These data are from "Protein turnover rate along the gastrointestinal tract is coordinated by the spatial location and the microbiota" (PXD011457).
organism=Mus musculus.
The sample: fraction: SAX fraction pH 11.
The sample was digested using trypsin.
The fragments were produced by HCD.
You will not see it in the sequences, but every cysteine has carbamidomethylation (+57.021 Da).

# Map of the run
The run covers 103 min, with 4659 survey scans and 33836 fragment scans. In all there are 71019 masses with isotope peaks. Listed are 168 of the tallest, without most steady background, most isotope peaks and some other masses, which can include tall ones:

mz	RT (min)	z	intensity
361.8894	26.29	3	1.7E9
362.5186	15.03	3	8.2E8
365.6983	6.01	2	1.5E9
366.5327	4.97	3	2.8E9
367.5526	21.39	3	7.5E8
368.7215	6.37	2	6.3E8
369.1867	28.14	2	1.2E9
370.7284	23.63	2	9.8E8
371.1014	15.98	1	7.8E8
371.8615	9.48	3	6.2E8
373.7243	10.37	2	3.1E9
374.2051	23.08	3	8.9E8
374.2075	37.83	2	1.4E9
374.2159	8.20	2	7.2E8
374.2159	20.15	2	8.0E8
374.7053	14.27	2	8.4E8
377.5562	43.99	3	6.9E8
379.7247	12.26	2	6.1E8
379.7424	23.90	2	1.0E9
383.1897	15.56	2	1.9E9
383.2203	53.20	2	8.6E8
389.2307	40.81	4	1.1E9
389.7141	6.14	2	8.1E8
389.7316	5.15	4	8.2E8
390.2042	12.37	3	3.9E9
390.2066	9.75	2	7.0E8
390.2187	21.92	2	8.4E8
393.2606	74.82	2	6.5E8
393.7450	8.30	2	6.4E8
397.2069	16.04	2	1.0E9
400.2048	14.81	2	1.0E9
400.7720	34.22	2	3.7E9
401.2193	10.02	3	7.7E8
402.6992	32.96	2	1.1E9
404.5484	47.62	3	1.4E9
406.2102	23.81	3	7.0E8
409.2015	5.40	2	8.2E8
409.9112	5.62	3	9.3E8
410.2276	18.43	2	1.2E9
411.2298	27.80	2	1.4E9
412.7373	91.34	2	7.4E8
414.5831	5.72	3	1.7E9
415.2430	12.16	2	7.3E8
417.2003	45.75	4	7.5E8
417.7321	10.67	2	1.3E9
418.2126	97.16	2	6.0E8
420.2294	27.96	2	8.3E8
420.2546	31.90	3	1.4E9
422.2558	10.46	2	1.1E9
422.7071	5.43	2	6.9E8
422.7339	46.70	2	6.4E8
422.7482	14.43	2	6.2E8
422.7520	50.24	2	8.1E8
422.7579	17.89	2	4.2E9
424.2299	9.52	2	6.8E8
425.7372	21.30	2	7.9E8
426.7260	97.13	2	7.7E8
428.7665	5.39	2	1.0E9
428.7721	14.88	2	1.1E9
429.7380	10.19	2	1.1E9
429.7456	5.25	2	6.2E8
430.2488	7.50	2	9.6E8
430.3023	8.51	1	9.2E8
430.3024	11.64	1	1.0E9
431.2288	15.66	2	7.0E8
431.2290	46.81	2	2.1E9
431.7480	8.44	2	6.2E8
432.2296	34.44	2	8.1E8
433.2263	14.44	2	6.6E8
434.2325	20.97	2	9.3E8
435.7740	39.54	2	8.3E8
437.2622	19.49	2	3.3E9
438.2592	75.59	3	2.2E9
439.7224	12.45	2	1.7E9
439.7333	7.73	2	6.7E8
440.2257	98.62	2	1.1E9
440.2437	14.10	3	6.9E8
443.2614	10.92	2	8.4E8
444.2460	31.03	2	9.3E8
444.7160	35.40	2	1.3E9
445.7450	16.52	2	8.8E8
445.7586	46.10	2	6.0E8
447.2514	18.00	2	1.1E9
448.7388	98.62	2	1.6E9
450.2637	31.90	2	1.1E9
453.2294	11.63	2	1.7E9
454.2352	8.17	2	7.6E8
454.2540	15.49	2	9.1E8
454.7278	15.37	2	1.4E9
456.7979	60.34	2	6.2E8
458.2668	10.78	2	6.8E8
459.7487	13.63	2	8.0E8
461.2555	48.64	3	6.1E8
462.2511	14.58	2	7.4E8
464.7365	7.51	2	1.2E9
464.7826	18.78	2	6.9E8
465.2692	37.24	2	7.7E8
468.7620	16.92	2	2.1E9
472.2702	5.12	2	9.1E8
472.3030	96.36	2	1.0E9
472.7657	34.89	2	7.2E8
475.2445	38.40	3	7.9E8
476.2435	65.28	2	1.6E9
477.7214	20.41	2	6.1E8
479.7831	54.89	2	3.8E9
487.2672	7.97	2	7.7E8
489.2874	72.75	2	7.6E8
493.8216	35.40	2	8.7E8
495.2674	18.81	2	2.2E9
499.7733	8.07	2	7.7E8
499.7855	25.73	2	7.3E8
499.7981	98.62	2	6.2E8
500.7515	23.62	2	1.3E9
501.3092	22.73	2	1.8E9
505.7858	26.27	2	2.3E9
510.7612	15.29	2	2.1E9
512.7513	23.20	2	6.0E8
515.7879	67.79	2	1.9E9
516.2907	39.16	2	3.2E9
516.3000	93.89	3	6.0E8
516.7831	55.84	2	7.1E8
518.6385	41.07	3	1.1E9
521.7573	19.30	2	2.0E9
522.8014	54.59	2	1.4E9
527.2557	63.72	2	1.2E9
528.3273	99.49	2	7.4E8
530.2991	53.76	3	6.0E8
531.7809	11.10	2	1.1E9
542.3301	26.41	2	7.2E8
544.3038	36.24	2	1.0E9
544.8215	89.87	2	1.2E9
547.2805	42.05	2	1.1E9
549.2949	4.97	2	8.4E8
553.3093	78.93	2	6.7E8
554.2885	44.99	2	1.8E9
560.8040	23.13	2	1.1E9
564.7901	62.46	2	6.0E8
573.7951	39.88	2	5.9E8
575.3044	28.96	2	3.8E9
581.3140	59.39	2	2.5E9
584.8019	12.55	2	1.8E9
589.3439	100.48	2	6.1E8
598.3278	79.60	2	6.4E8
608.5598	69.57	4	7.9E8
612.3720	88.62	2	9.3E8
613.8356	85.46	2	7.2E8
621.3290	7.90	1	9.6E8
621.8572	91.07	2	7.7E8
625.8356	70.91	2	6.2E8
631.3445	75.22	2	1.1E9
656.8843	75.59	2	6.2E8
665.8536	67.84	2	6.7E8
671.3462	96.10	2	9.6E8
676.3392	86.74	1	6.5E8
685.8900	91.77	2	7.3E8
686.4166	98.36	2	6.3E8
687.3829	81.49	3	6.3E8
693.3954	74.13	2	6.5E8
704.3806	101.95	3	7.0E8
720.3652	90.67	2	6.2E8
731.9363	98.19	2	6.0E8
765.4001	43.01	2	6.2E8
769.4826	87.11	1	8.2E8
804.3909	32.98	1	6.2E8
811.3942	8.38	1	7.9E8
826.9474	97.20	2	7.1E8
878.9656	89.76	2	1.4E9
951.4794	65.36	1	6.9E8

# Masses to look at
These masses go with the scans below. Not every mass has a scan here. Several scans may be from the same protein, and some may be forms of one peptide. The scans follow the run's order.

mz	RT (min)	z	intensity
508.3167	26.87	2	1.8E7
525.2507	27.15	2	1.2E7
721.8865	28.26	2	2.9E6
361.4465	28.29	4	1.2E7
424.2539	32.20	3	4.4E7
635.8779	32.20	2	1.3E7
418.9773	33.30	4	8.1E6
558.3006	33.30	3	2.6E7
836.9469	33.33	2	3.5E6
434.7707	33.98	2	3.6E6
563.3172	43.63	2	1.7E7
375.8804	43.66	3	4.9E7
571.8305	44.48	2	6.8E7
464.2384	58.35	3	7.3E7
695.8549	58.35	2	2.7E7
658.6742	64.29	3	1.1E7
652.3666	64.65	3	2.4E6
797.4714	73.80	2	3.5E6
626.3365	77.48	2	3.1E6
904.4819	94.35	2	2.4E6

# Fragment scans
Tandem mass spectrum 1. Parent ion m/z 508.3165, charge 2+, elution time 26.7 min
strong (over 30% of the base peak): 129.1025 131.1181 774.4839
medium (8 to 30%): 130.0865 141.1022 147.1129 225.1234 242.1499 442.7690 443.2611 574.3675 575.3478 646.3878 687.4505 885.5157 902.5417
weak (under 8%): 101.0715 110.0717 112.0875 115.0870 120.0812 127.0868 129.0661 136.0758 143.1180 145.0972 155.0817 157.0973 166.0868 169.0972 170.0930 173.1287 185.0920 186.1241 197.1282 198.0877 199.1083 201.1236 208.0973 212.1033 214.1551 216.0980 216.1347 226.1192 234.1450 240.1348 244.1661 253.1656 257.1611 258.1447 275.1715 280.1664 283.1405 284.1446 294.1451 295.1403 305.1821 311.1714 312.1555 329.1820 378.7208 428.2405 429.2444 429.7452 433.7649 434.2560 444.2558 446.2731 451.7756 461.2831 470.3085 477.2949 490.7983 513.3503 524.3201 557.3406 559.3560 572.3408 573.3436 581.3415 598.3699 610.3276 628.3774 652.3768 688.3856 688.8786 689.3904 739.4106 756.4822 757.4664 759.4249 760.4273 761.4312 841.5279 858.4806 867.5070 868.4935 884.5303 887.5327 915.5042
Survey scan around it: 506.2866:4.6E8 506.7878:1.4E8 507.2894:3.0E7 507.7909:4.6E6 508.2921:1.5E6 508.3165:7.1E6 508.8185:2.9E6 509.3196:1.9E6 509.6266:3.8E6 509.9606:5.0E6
ID: IQSLLRASK
Match confidence: 0.99
Fragment assignments:
imm(Q): 101.0715
imm(R-17): 112.0875
y1-18: 129.1025
y1-17: 130.0865
y1: 147.1129
int. SL-28: 173.1287
int. QS-18: 198.0877
int. SL: 201.1236
a2: 214.1551
int. QS: 216.0980
y2-18: 216.1347
b2-17: 225.1234
y2: 234.1450
b2: 242.1499
y3: 305.1821
b3-18: 311.1714
b3-17: 312.1555
b3: 329.1820
y8-18(2+): 442.7690
y8-17(2+): 443.2611
y4-17: 444.2558
y8(2+): 451.7756
y4: 461.2831
int. SLLR: 470.3085
y5-17: 557.3406
y5: 574.3675
y6: 687.4505
y7: 774.4839
y8-18: 884.5303
y8-17: 885.5157
y8: 902.5417

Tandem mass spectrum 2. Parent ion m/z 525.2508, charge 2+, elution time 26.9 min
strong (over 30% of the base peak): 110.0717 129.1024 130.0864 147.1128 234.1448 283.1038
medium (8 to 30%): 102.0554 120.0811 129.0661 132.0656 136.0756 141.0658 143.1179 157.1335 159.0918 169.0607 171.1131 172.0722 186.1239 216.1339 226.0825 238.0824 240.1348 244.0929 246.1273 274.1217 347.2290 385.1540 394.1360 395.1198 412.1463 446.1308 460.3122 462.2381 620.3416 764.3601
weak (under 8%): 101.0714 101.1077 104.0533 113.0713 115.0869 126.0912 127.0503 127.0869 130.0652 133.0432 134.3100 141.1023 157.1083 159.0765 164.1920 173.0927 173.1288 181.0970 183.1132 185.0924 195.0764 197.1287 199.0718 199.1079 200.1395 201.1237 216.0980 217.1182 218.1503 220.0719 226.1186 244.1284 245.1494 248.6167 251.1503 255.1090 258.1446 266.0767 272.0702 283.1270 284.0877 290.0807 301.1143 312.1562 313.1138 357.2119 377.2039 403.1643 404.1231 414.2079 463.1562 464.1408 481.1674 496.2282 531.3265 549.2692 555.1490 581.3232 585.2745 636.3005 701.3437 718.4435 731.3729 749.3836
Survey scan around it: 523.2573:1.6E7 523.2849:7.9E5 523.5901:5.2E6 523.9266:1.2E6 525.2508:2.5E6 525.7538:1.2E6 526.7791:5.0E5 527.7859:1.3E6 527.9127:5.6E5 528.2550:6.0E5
ID: EGNECLLSK
Match confidence: 0.99
Fragment assignments:
imm(K): 101.1077
a1: 102.0554
y1-18: 129.1024
y1-17: 130.0864
imm(C(cam)): 133.0432
y1: 147.1128
a2: 159.0765
b2-18: 169.0607
int. GN: 172.0722
int. LS-28: 173.1288
int. LS-18: 183.1132
int. LS: 201.1237
int. NE-28: 216.0980
y2-18: 216.1339
y2-17: 217.1182
int. NE-18: 226.0825
y2: 234.1448
int. NE: 244.0929
int. CL-28: 246.1273
int. EC-18: 272.0702
int. CL: 274.1217
b3-18: 283.1038
b3-17: 284.0877
int. EC: 290.0807
b3: 301.1143
y3: 347.2290
int. ECL-18: 385.1540
int. ECL: 403.1643
int. NEC: 404.1231
b4-18: 412.1463
y4: 460.3122
y5: 620.3416
y6-18: 731.3729
y6: 749.3836

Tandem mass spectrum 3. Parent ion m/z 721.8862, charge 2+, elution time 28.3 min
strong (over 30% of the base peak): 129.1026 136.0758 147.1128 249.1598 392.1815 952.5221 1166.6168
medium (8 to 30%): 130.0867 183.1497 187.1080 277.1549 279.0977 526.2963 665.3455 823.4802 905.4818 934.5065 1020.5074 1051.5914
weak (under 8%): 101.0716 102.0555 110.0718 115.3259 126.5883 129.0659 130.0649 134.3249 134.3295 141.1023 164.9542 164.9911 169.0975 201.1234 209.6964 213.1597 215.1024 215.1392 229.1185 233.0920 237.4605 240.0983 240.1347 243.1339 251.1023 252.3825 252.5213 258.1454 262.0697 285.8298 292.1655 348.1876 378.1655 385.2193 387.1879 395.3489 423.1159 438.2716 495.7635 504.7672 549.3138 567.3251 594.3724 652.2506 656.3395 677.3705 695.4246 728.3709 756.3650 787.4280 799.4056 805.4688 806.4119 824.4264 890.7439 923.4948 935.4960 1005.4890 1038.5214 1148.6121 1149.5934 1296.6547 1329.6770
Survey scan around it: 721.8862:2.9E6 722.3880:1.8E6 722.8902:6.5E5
ID: IYDVEQTRYKK
Match confidence: 0.99
Fragment assignments:
imm(Q): 101.0716
imm(E): 102.0555
y1-18: 129.1026
y1-17: 130.0867
imm(Y): 136.0758
y1: 147.1128
int. DV-28: 187.1080
int. VE-28: 201.1234
int. DV: 215.1024
int. VE: 229.1185
a2: 249.1598
int. YD-28: 251.1023
b2: 277.1549
int. YD: 279.0977
int. YK: 292.1655
int. YDV: 378.1655
b3: 392.1815
y3: 438.2716
y8(2+): 526.2963
int. TRYK: 549.3138
y4: 594.3724
y10-18(2+): 656.3395
y10(2+): 665.3455
y5: 695.4246
y6-18: 805.4688
y6: 823.4802
y7-18: 934.5065
y7-17: 935.4960
y7: 952.5221
y8: 1051.5914
y9-18: 1148.6121
y9-17: 1149.5934
y9: 1166.6168
b10: 1296.6547
y10: 1329.6770

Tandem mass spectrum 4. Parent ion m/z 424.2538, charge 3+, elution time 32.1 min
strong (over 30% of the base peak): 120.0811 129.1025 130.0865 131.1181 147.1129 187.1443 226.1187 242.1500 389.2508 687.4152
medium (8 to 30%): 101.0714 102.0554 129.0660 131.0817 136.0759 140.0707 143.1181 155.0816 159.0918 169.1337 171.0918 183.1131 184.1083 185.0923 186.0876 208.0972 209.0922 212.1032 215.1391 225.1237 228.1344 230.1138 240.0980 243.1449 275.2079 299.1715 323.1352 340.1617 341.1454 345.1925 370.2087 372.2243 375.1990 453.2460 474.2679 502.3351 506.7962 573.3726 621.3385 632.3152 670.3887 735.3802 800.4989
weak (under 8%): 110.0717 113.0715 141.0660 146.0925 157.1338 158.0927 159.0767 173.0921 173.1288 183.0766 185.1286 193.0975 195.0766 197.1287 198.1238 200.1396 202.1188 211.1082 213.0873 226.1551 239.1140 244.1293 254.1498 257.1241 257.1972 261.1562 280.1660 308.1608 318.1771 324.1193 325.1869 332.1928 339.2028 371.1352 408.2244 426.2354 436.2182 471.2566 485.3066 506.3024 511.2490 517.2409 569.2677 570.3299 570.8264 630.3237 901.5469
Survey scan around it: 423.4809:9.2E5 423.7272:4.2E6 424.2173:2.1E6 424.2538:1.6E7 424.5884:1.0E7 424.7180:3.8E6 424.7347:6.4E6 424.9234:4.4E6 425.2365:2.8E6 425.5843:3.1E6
ID: LQQTLNALNKK
Match confidence: 0.99
Fragment assignments:
imm(Q): 101.0714
y1-18: 129.1025
y1-17: 130.0865
y1: 147.1129
b2-17: 225.1237
b2: 242.1500
y2-18: 257.1972
y2: 275.2079
int. LNA: 299.1715
b3: 370.2087
y3-17: 372.2243
y3: 389.2508
b4-18: 453.2460
b4: 471.2566
y4-17: 485.3066
y4: 502.3351
y9-18(2+): 506.3024
y9-17(2+): 506.7962
y10-18(2+): 570.3299
y10-17(2+): 570.8264
y5: 573.3726
y6-17: 670.3887
y6: 687.4152
y7: 800.4989
y8: 901.5469

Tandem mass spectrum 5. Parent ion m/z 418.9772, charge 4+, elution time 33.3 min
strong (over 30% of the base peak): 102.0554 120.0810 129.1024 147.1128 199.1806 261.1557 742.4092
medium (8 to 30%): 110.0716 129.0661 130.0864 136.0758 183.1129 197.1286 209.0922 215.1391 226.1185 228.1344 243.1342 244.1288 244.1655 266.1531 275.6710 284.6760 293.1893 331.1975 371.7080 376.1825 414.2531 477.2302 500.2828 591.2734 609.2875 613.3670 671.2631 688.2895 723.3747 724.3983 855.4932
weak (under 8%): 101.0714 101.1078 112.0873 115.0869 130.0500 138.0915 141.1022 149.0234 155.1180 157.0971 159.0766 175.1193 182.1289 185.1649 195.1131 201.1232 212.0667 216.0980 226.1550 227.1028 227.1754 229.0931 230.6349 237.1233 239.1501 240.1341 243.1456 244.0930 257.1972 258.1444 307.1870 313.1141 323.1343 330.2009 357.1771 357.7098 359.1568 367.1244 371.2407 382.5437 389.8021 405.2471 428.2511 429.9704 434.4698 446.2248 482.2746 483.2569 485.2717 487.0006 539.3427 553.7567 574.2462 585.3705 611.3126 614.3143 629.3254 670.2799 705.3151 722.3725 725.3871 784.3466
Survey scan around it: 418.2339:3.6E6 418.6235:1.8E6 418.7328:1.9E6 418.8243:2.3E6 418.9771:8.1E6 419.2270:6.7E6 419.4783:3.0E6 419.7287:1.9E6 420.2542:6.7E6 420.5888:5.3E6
ID: KKGGEIEILNNTDNK
Match confidence: 0.99
Fragment assignments:
a1: 101.1078
imm(E): 102.0554
b2(2+): 129.1024
y1-17: 130.0864
y1: 147.1128
int. IL-28: 199.1806
int. EI-28: 215.1391
int. NT: 216.0980
int. IL: 227.1754
int. LN: 228.1344
int. NN: 229.0931
int. EI: 243.1342
y2-18: 243.1456
int. GGE: 244.0930
y2-17: 244.1288
b2: 257.1972
y2: 261.1557
b6(2+): 307.1870
int. GGEI: 357.1771
y3-17: 359.1568
b4: 371.2407
b7(2+): 371.7080
y3: 376.1825
b8(2+): 428.2511
y4: 477.2302
b5-18: 482.2746
b5-17: 483.2569
b5: 500.2828
y5-17: 574.2462
a6: 585.3705
y5: 591.2734
b6: 613.3670
y6-17: 688.2895
y6: 705.3151
b7-18: 724.3983
b7-17: 725.3871
b7: 742.4092
b8: 855.4932

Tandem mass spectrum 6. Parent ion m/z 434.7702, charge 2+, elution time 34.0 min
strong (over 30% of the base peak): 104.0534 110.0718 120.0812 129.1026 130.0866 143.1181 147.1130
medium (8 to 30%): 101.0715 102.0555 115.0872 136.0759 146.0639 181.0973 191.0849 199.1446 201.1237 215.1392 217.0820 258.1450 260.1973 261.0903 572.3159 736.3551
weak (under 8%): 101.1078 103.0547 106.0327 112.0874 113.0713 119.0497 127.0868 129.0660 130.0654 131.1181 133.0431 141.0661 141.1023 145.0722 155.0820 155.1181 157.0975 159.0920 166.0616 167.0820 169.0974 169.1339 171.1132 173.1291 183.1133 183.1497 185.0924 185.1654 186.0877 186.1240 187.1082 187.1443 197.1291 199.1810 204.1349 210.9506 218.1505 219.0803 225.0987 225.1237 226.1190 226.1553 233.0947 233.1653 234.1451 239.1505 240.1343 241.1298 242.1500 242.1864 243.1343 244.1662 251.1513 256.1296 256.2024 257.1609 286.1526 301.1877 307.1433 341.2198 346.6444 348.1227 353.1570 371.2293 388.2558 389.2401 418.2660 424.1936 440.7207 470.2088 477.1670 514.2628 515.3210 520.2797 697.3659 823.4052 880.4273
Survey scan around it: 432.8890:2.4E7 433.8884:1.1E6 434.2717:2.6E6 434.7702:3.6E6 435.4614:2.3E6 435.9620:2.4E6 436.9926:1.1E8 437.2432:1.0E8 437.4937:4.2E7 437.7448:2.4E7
ID: unassigned

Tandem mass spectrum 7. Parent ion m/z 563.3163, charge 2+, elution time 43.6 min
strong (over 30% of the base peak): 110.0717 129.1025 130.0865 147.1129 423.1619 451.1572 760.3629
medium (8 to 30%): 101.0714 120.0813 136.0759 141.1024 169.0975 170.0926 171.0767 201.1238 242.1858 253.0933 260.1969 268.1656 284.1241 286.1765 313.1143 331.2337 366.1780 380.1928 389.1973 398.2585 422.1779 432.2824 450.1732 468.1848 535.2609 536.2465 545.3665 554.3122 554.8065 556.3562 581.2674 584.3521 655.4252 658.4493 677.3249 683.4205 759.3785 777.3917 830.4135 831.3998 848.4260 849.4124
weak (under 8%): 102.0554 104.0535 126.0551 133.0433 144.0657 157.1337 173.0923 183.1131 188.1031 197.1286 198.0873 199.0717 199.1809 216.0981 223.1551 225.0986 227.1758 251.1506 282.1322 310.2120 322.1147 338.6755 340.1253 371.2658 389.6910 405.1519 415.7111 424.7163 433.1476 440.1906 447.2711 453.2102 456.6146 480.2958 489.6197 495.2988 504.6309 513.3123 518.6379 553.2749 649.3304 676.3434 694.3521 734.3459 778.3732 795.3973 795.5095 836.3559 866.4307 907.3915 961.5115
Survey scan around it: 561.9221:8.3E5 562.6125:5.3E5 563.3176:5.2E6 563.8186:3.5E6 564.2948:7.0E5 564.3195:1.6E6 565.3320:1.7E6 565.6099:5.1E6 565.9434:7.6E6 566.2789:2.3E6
ID: QSDHILTALK
Match confidence: 0.99
Fragment assignments:
a1: 101.0714
imm(H): 110.0717
y1-18: 129.1025
y1-17: 130.0865
y1: 147.1129
int. TA: 173.0923
a2: 188.1031
b2-18: 198.0873
b2-17: 199.0717
int. IL-28: 199.1809
b2: 216.0981
int. HI-28: 223.1551
int. DH-28: 225.0986
int. IL: 227.1758
y2-18: 242.1858
int. HI: 251.1506
int. DH: 253.0933
y2: 260.1969
int. LTA-18: 268.1656
b5-18(2+): 282.1322
int. LTA: 286.1765
b3-18: 313.1143
int. SDH-18: 322.1147
y3: 331.2337
b6-18(2+): 338.6755
int. SDH: 340.1253
int. DHI: 366.1780
b7-18(2+): 389.1973
b7-17(2+): 389.6910
y7(2+): 398.2585
b8-18(2+): 424.7163
y4: 432.2824
a4: 440.1906
b4-18: 450.1732
b4-17: 451.1572
int. SDHI: 453.2102
b4: 468.1848
y5: 545.3665
a5: 553.2749
precursor-18(2+): 554.3122
precursor-17(2+): 554.8065
b5: 581.2674
y6: 658.4493
b6-18: 676.3434
b6-17: 677.3249
b6: 694.3521
b7-18: 777.3917
b7-17: 778.3732
b7: 795.3973
y7: 795.5095
b8-18: 848.4260
b8-17: 849.4124
b8: 866.4307
b9-18: 961.5115
Probable second peptide in the scan: RVGLSAVPADACSGAQK (3+, m/z 562.96): b5 513.3123, b6 584.3521, b7 683.4205, y8 836.3559, y9 907.3915

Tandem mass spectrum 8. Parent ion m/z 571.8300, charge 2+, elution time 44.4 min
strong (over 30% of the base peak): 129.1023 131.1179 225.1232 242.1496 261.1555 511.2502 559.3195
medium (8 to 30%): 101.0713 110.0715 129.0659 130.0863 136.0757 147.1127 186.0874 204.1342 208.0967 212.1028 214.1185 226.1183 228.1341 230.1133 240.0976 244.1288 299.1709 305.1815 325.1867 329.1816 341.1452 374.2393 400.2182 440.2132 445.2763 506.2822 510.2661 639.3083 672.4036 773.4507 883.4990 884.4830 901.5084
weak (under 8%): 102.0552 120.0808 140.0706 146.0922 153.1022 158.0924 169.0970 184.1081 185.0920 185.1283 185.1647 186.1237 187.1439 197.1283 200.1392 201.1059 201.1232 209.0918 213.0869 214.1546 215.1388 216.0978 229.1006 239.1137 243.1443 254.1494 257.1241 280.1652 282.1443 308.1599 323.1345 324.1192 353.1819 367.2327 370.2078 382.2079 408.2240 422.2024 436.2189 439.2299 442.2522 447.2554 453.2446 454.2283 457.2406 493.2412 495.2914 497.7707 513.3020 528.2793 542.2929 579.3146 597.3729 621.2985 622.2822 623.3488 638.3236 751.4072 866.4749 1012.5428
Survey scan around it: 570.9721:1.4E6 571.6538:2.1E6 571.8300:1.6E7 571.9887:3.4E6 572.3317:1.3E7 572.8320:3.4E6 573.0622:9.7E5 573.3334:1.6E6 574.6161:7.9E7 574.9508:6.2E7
Compared with scan 4, the neutral mass is about 128.09 Da lighter. Shared peaks include that scan's b2, b3 and y1. Shifted by that mass: scan 4's y3 to 261.1555 (y2 here), y4 to 374.2393 (y3 here), y5 to 445.2763 (y4 here), y6 to 559.3195 (y5 here), y7 to 672.4036 (y6 here).
ID: LQQTLNALNK
Match confidence: 0.99
Fragment assignments:
imm(Q): 101.0713
y1-18: 129.1023
y1-17: 130.0863
y1: 147.1127
a2: 214.1546
b2-17: 225.1232
b2: 242.1496
y2-18: 243.1443
y2-17: 244.1288
y2: 261.1555
y5(2+): 280.1652
int. LNA: 299.1709
int. TLN: 329.1816
b3-17: 353.1819
b3: 370.2078
y3: 374.2393
int. TLNA: 400.2182
y8-18(2+): 442.2522
y4: 445.2763
b4-18: 453.2446
b4-17: 454.2283
int. QTLN: 457.2406
y9-18(2+): 506.2822
y5-17: 542.2929
y5: 559.3195
y6: 672.4036
b7-18: 751.4072
y7: 773.4507
y8-18: 883.4990
y8-17: 884.4830
y8: 901.5084
y9-17: 1012.5428

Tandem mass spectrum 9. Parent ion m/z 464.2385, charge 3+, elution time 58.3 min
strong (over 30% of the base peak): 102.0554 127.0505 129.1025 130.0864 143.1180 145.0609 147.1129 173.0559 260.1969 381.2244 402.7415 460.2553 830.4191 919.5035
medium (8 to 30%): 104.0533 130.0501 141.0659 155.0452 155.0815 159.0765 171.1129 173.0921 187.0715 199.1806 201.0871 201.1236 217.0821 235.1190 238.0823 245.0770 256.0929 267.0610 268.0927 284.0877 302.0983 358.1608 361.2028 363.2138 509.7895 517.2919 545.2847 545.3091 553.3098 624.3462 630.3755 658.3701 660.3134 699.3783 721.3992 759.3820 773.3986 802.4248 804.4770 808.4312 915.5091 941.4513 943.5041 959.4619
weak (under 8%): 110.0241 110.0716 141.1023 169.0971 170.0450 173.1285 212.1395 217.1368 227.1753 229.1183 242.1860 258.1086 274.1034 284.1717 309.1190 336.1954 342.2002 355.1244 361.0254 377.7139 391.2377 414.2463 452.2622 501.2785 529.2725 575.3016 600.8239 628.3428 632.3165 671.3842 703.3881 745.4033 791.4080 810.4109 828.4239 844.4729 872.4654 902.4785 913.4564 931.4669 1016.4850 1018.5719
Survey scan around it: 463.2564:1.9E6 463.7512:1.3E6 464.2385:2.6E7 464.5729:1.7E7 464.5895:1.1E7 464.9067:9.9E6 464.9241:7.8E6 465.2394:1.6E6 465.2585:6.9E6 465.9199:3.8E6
ID: DGEAVDGRSLMIK
Match confidence: 0.99
Fragment assignments:
imm(E): 102.0554
imm(M): 104.0533
y1-18: 129.1025
y1-17: 130.0864
a2: 145.0609
y1: 147.1129
b2-18: 155.0452
b2: 173.0559
y2-18: 242.1860
int. GEA: 258.1086
y2: 260.1969
a3: 274.1034
b3-18: 284.0877
b3: 302.0983
b4-18: 355.1244
y3: 391.2377
y7(2+): 402.7415
int. GRSL: 414.2463
y8(2+): 460.2553
y9-17(2+): 501.2785
y9(2+): 509.7895
y10(2+): 545.3091
y11-18(2+): 600.8239
y7: 804.4770
y8-17: 902.4785
y8: 919.5035
y9: 1018.5719
Probable second peptide in the scan: LLDELSPATAPHK (3+, m/z 464.59): b2 227.1753, y2 284.1717, b3 342.2002, y3 381.2244, y4 452.2622, y5 553.3098, y6 624.3462, y7 721.3992, y8 808.4312

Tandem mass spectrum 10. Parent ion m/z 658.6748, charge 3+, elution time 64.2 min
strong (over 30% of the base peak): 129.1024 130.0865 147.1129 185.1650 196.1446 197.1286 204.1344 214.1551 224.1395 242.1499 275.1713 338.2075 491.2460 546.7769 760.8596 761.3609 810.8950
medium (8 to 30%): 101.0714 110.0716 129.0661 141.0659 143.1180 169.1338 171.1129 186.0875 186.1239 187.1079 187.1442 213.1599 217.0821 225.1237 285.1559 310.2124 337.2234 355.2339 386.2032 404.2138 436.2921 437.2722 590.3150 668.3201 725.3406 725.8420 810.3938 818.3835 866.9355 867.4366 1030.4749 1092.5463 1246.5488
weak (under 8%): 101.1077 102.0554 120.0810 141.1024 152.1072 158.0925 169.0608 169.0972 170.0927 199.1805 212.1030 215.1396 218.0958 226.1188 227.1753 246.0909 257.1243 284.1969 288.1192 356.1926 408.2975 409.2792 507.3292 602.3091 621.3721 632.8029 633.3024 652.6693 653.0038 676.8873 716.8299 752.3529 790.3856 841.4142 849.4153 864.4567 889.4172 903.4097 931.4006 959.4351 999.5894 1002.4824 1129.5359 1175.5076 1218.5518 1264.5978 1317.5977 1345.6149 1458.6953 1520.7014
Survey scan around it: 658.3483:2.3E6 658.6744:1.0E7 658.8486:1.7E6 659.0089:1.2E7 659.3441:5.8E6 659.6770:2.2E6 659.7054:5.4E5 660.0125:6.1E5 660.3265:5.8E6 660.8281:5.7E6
ID: QLIVANAGDSRCVVSEAGK
Match confidence: 0.99
Fragment assignments:
a1: 101.0714
imm(K): 101.1077
imm(E): 102.0554
int. AG: 129.0661
y1-18: 129.1024
y1-17: 130.0865
int. VA-28: 143.1180
y1: 147.1129
int. AN-28: 158.0925
int. VA: 171.1129
int. IV-28: 185.1650
int. AN: 186.0875
y2-18: 186.1239
y2-17: 187.1079
int. LI-28: 199.1805
y2: 204.1344
int. IV: 213.1599
a2: 214.1551
int. SE: 217.0821
b2-18: 224.1395
b2-17: 225.1237
int. LI: 227.1753
b2: 242.1499
int. ANA: 257.1243
y3: 275.1713
int. IVA: 284.1969
int. VAN: 285.1559
int. SEA: 288.1192
b3-18: 337.2234
b3-17: 338.2075
b3: 355.2339
int. VANA: 356.1926
y4-18: 386.2032
y4: 404.2138
b4-18: 436.2921
b4-17: 437.2722
y5: 491.2460
b5-18: 507.3292
y10(2+): 546.7769
y6: 590.3150
b6-18: 621.3721
y12(2+): 632.8029
y12(2+) iso1: 633.3024
precursor-18(3+): 652.6693
precursor-17(3+): 653.0038
y13(2+): 668.3201
y14-17(2+): 716.8299
y14(2+): 725.3406
y14(2+) iso1: 725.8420
y15-17(2+): 752.3529
y15(2+): 760.8596
y15(2+) iso1: 761.3609
y16(2+): 810.3938
y16(2+) iso1: 810.8950
b16-18(2+): 841.4142
y8: 849.4153
b9-18: 864.4567
y17(2+): 866.9355
y17(2+) iso1: 867.4366
y10: 1092.5463
y12: 1264.5978
y15: 1520.7014

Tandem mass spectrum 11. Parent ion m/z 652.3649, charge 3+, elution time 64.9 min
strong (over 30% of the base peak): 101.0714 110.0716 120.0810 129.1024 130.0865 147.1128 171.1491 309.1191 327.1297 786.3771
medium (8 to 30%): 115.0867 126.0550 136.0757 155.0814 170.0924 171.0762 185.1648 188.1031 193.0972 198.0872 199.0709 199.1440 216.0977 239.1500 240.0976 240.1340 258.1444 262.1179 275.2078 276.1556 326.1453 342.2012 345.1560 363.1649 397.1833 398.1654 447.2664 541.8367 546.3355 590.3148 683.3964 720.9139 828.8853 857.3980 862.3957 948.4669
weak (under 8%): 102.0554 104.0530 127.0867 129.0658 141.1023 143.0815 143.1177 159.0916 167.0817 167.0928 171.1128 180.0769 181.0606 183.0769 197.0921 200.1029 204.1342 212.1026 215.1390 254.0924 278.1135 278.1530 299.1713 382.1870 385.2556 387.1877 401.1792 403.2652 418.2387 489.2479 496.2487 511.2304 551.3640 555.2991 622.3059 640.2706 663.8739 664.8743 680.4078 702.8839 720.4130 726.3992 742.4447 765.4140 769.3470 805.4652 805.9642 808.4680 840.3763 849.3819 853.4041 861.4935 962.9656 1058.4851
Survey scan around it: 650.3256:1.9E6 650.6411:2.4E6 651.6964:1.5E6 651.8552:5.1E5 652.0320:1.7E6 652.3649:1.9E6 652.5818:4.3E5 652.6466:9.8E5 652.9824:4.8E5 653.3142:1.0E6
ID: QSQAVIEDARLPLEQKK via the M+2 peak
Match confidence: 0.99
Fragment assignments:
a1: 101.0714
imm(E): 102.0554
y1-18: 129.1024
y1-17: 130.0865
y1: 147.1128
a2: 188.1031
b2-18: 198.0872
b2-17: 199.0709
b2: 216.0977
y4-17(2+): 258.1444
y2: 275.2078
int. QAV: 299.1713
b3-18: 326.1453
b3-17: 327.1297
int. VIE: 342.2012
y3-18: 385.2556
b4-18: 397.1833
b4-17: 398.1654
y3: 403.2652
b5-18: 496.2487
y9(2+): 541.8367
y11(2+): 663.8739
y12(2+): 720.4130
y12(2+) iso1: 720.9139
y6: 742.4447
y14(2+): 805.4652
y14(2+) iso1: 805.9642
b8-18: 853.4041

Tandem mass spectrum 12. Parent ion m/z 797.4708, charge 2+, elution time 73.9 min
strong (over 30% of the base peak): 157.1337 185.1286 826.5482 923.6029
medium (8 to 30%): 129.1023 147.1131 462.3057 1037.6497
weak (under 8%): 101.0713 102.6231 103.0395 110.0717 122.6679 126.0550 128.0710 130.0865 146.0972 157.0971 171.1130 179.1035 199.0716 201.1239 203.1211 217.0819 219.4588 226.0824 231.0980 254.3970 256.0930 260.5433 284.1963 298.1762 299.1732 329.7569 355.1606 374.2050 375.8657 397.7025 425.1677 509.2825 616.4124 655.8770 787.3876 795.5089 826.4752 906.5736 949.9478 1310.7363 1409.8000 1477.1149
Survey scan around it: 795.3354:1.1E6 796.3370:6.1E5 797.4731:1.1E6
ID: ALVGSENPPLTVIRK
Match confidence: 0.99
Fragment assignments:
y1-18: 129.1023
y1-17: 130.0865
y1: 147.1131
int. VG: 157.0971
a2: 157.1337
b2: 185.1286
int. SE-18: 199.0716
int. TV: 201.1239
int. SE: 217.0819
b3: 284.1963
y8(2+): 462.3057
y5: 616.4124
y12(2+): 655.8770
y7: 826.5482
y8-17: 906.5736
y8: 923.6029
y9: 1037.6497
y12: 1310.7363
y13: 1409.8000

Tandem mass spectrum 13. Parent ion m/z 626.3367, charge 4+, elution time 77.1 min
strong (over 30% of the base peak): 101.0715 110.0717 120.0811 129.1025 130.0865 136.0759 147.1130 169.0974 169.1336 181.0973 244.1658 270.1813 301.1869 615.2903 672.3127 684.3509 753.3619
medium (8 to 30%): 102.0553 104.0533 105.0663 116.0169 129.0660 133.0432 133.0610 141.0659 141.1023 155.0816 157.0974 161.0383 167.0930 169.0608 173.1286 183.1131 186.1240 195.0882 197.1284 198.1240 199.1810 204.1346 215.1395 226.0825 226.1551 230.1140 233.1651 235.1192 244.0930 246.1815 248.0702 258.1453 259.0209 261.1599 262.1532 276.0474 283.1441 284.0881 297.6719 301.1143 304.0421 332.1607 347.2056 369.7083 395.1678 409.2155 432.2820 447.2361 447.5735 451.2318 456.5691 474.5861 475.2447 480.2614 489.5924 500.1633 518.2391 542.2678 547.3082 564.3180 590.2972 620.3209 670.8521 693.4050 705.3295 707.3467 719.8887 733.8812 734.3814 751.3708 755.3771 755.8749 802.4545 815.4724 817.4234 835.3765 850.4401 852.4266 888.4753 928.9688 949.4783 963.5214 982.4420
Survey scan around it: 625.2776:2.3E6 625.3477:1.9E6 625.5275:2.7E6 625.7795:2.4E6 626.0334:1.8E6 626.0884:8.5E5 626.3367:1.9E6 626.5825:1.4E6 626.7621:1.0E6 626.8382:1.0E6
ID: QRQEYLHRQQVFAGNVDSVVK via the M+1 peak
Match confidence: 0.90
Fragment assignments:
a1: 101.0715
imm(E): 102.0553
imm(H): 110.0717
imm(F): 120.0811
y1-18: 129.1025
y1-17: 130.0865
imm(Y): 136.0759
y1: 147.1130
y3(2+): 173.1286
y2: 246.1815
y4: 432.2820
b10(3+): 456.5691
b11(3+): 489.5924
b4: 542.2678
y5: 547.3082
b9(2+): 620.3209
b10(2+): 684.3509
b5: 705.3295
b11(2+): 733.8812
b11(2+) iso1: 734.3814
y9: 888.4753

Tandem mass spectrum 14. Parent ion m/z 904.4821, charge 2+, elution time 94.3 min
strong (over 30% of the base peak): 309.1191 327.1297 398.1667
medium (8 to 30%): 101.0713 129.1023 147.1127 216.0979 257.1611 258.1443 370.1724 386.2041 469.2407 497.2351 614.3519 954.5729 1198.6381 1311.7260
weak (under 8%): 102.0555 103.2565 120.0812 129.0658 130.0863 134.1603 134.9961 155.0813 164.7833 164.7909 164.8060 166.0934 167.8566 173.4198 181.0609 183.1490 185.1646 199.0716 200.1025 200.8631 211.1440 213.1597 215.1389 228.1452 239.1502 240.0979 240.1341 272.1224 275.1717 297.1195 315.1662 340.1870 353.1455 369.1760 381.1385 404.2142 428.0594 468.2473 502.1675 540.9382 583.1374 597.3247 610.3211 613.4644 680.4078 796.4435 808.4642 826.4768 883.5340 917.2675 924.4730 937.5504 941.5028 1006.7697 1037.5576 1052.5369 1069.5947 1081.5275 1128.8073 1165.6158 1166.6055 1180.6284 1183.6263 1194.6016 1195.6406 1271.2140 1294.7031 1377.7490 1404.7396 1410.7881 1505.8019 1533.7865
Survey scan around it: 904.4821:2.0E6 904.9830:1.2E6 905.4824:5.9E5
ID: (pyro)-QSQAVIEDARLPLEQK
Match confidence: 0.99
Fragment assignments:
imm(Q): 101.0713
imm(E): 102.0555
y1-18: 129.1023
y1-17: 130.0863
y1: 147.1127
b2-18: 181.0609
int. LP-28: 183.1490
int. VI-28: 185.1646
b2: 199.0716
int. QA: 200.1025
int. LP: 211.1440
int. VI: 213.1597
int. SQ: 216.0979
int. AR: 228.1452
y2-18: 257.1611
y2-17: 258.1443
y2: 275.1717
b3-18: 309.1191
b3: 327.1297
int. PLE: 340.1870
a4: 370.1724
b4-17: 381.1385
y3-18: 386.2041
b4: 398.1667
y3: 404.2142
int. PLEQ: 468.2473
a5: 469.2407
b5: 497.2351
y5-17: 597.3247
b6: 610.3211
y5: 614.3519
y14-18(2+): 796.4435
y7: 883.5340
y8-17: 937.5504
y8: 954.5729
y9: 1069.5947
b10: 1081.5275
y10-18: 1180.6284
b11: 1194.6016
y10: 1198.6381
y11-17: 1294.7031
y11: 1311.7260
b13: 1404.7396
y12: 1410.7881
a14: 1505.8019
b14: 1533.7865

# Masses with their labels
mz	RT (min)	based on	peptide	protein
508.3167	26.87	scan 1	IQSLLRASK	Iqgap2
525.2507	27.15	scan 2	EGNECLLSK	Birc6
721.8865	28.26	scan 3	IYDVEQTRYKK	Iqgap2
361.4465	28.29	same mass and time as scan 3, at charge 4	IYDVEQTRYKK	Iqgap2
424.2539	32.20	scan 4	LQQTLNALNKK	Iqgap2
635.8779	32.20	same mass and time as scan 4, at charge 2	LQQTLNALNKK	Iqgap2
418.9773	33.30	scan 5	KKGGEIEILNNTDNK	Iqgap2
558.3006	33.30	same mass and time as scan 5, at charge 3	KKGGEIEILNNTDNK	Iqgap2
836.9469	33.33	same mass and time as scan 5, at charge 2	KKGGEIEILNNTDNK	Iqgap2
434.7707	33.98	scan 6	unassigned	-
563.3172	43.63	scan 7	QSDHILTALK	Iqgap2
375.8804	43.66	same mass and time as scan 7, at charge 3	QSDHILTALK	Iqgap2
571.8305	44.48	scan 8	LQQTLNALNK	Iqgap2
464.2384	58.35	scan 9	DGEAVDGRSLMIK	Iqgap2
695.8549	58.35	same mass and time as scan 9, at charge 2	DGEAVDGRSLMIK	Iqgap2
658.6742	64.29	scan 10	QLIVANAGDSRCVVSEAGK	Ppm1g
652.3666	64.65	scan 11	QSQAVIEDARLPLEQKK via the M+2 peak	Iqgap2
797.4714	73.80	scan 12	ALVGSENPPLTVIRK	Iqgap2
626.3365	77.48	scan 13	QRQEYLHRQQVFAGNVDSVVK via the M+1 peak	Iqgap2
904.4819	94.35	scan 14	(pyro)-QSQAVIEDARLPLEQK	Iqgap2

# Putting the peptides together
- Scans 1, 3, 4, 5, 7, 8, 9, 11, 12, 13 and 14: 11 peptides of Ras GTPase-activating-like protein IQGAP2 (Iqgap2, Q3UQ44). These scans cover residues 92-102, 553-562, 706-726, 757-765, 772-786, 855-869, 1290-1302, 1355-1371 and 1421-1431 of its 1575 residues.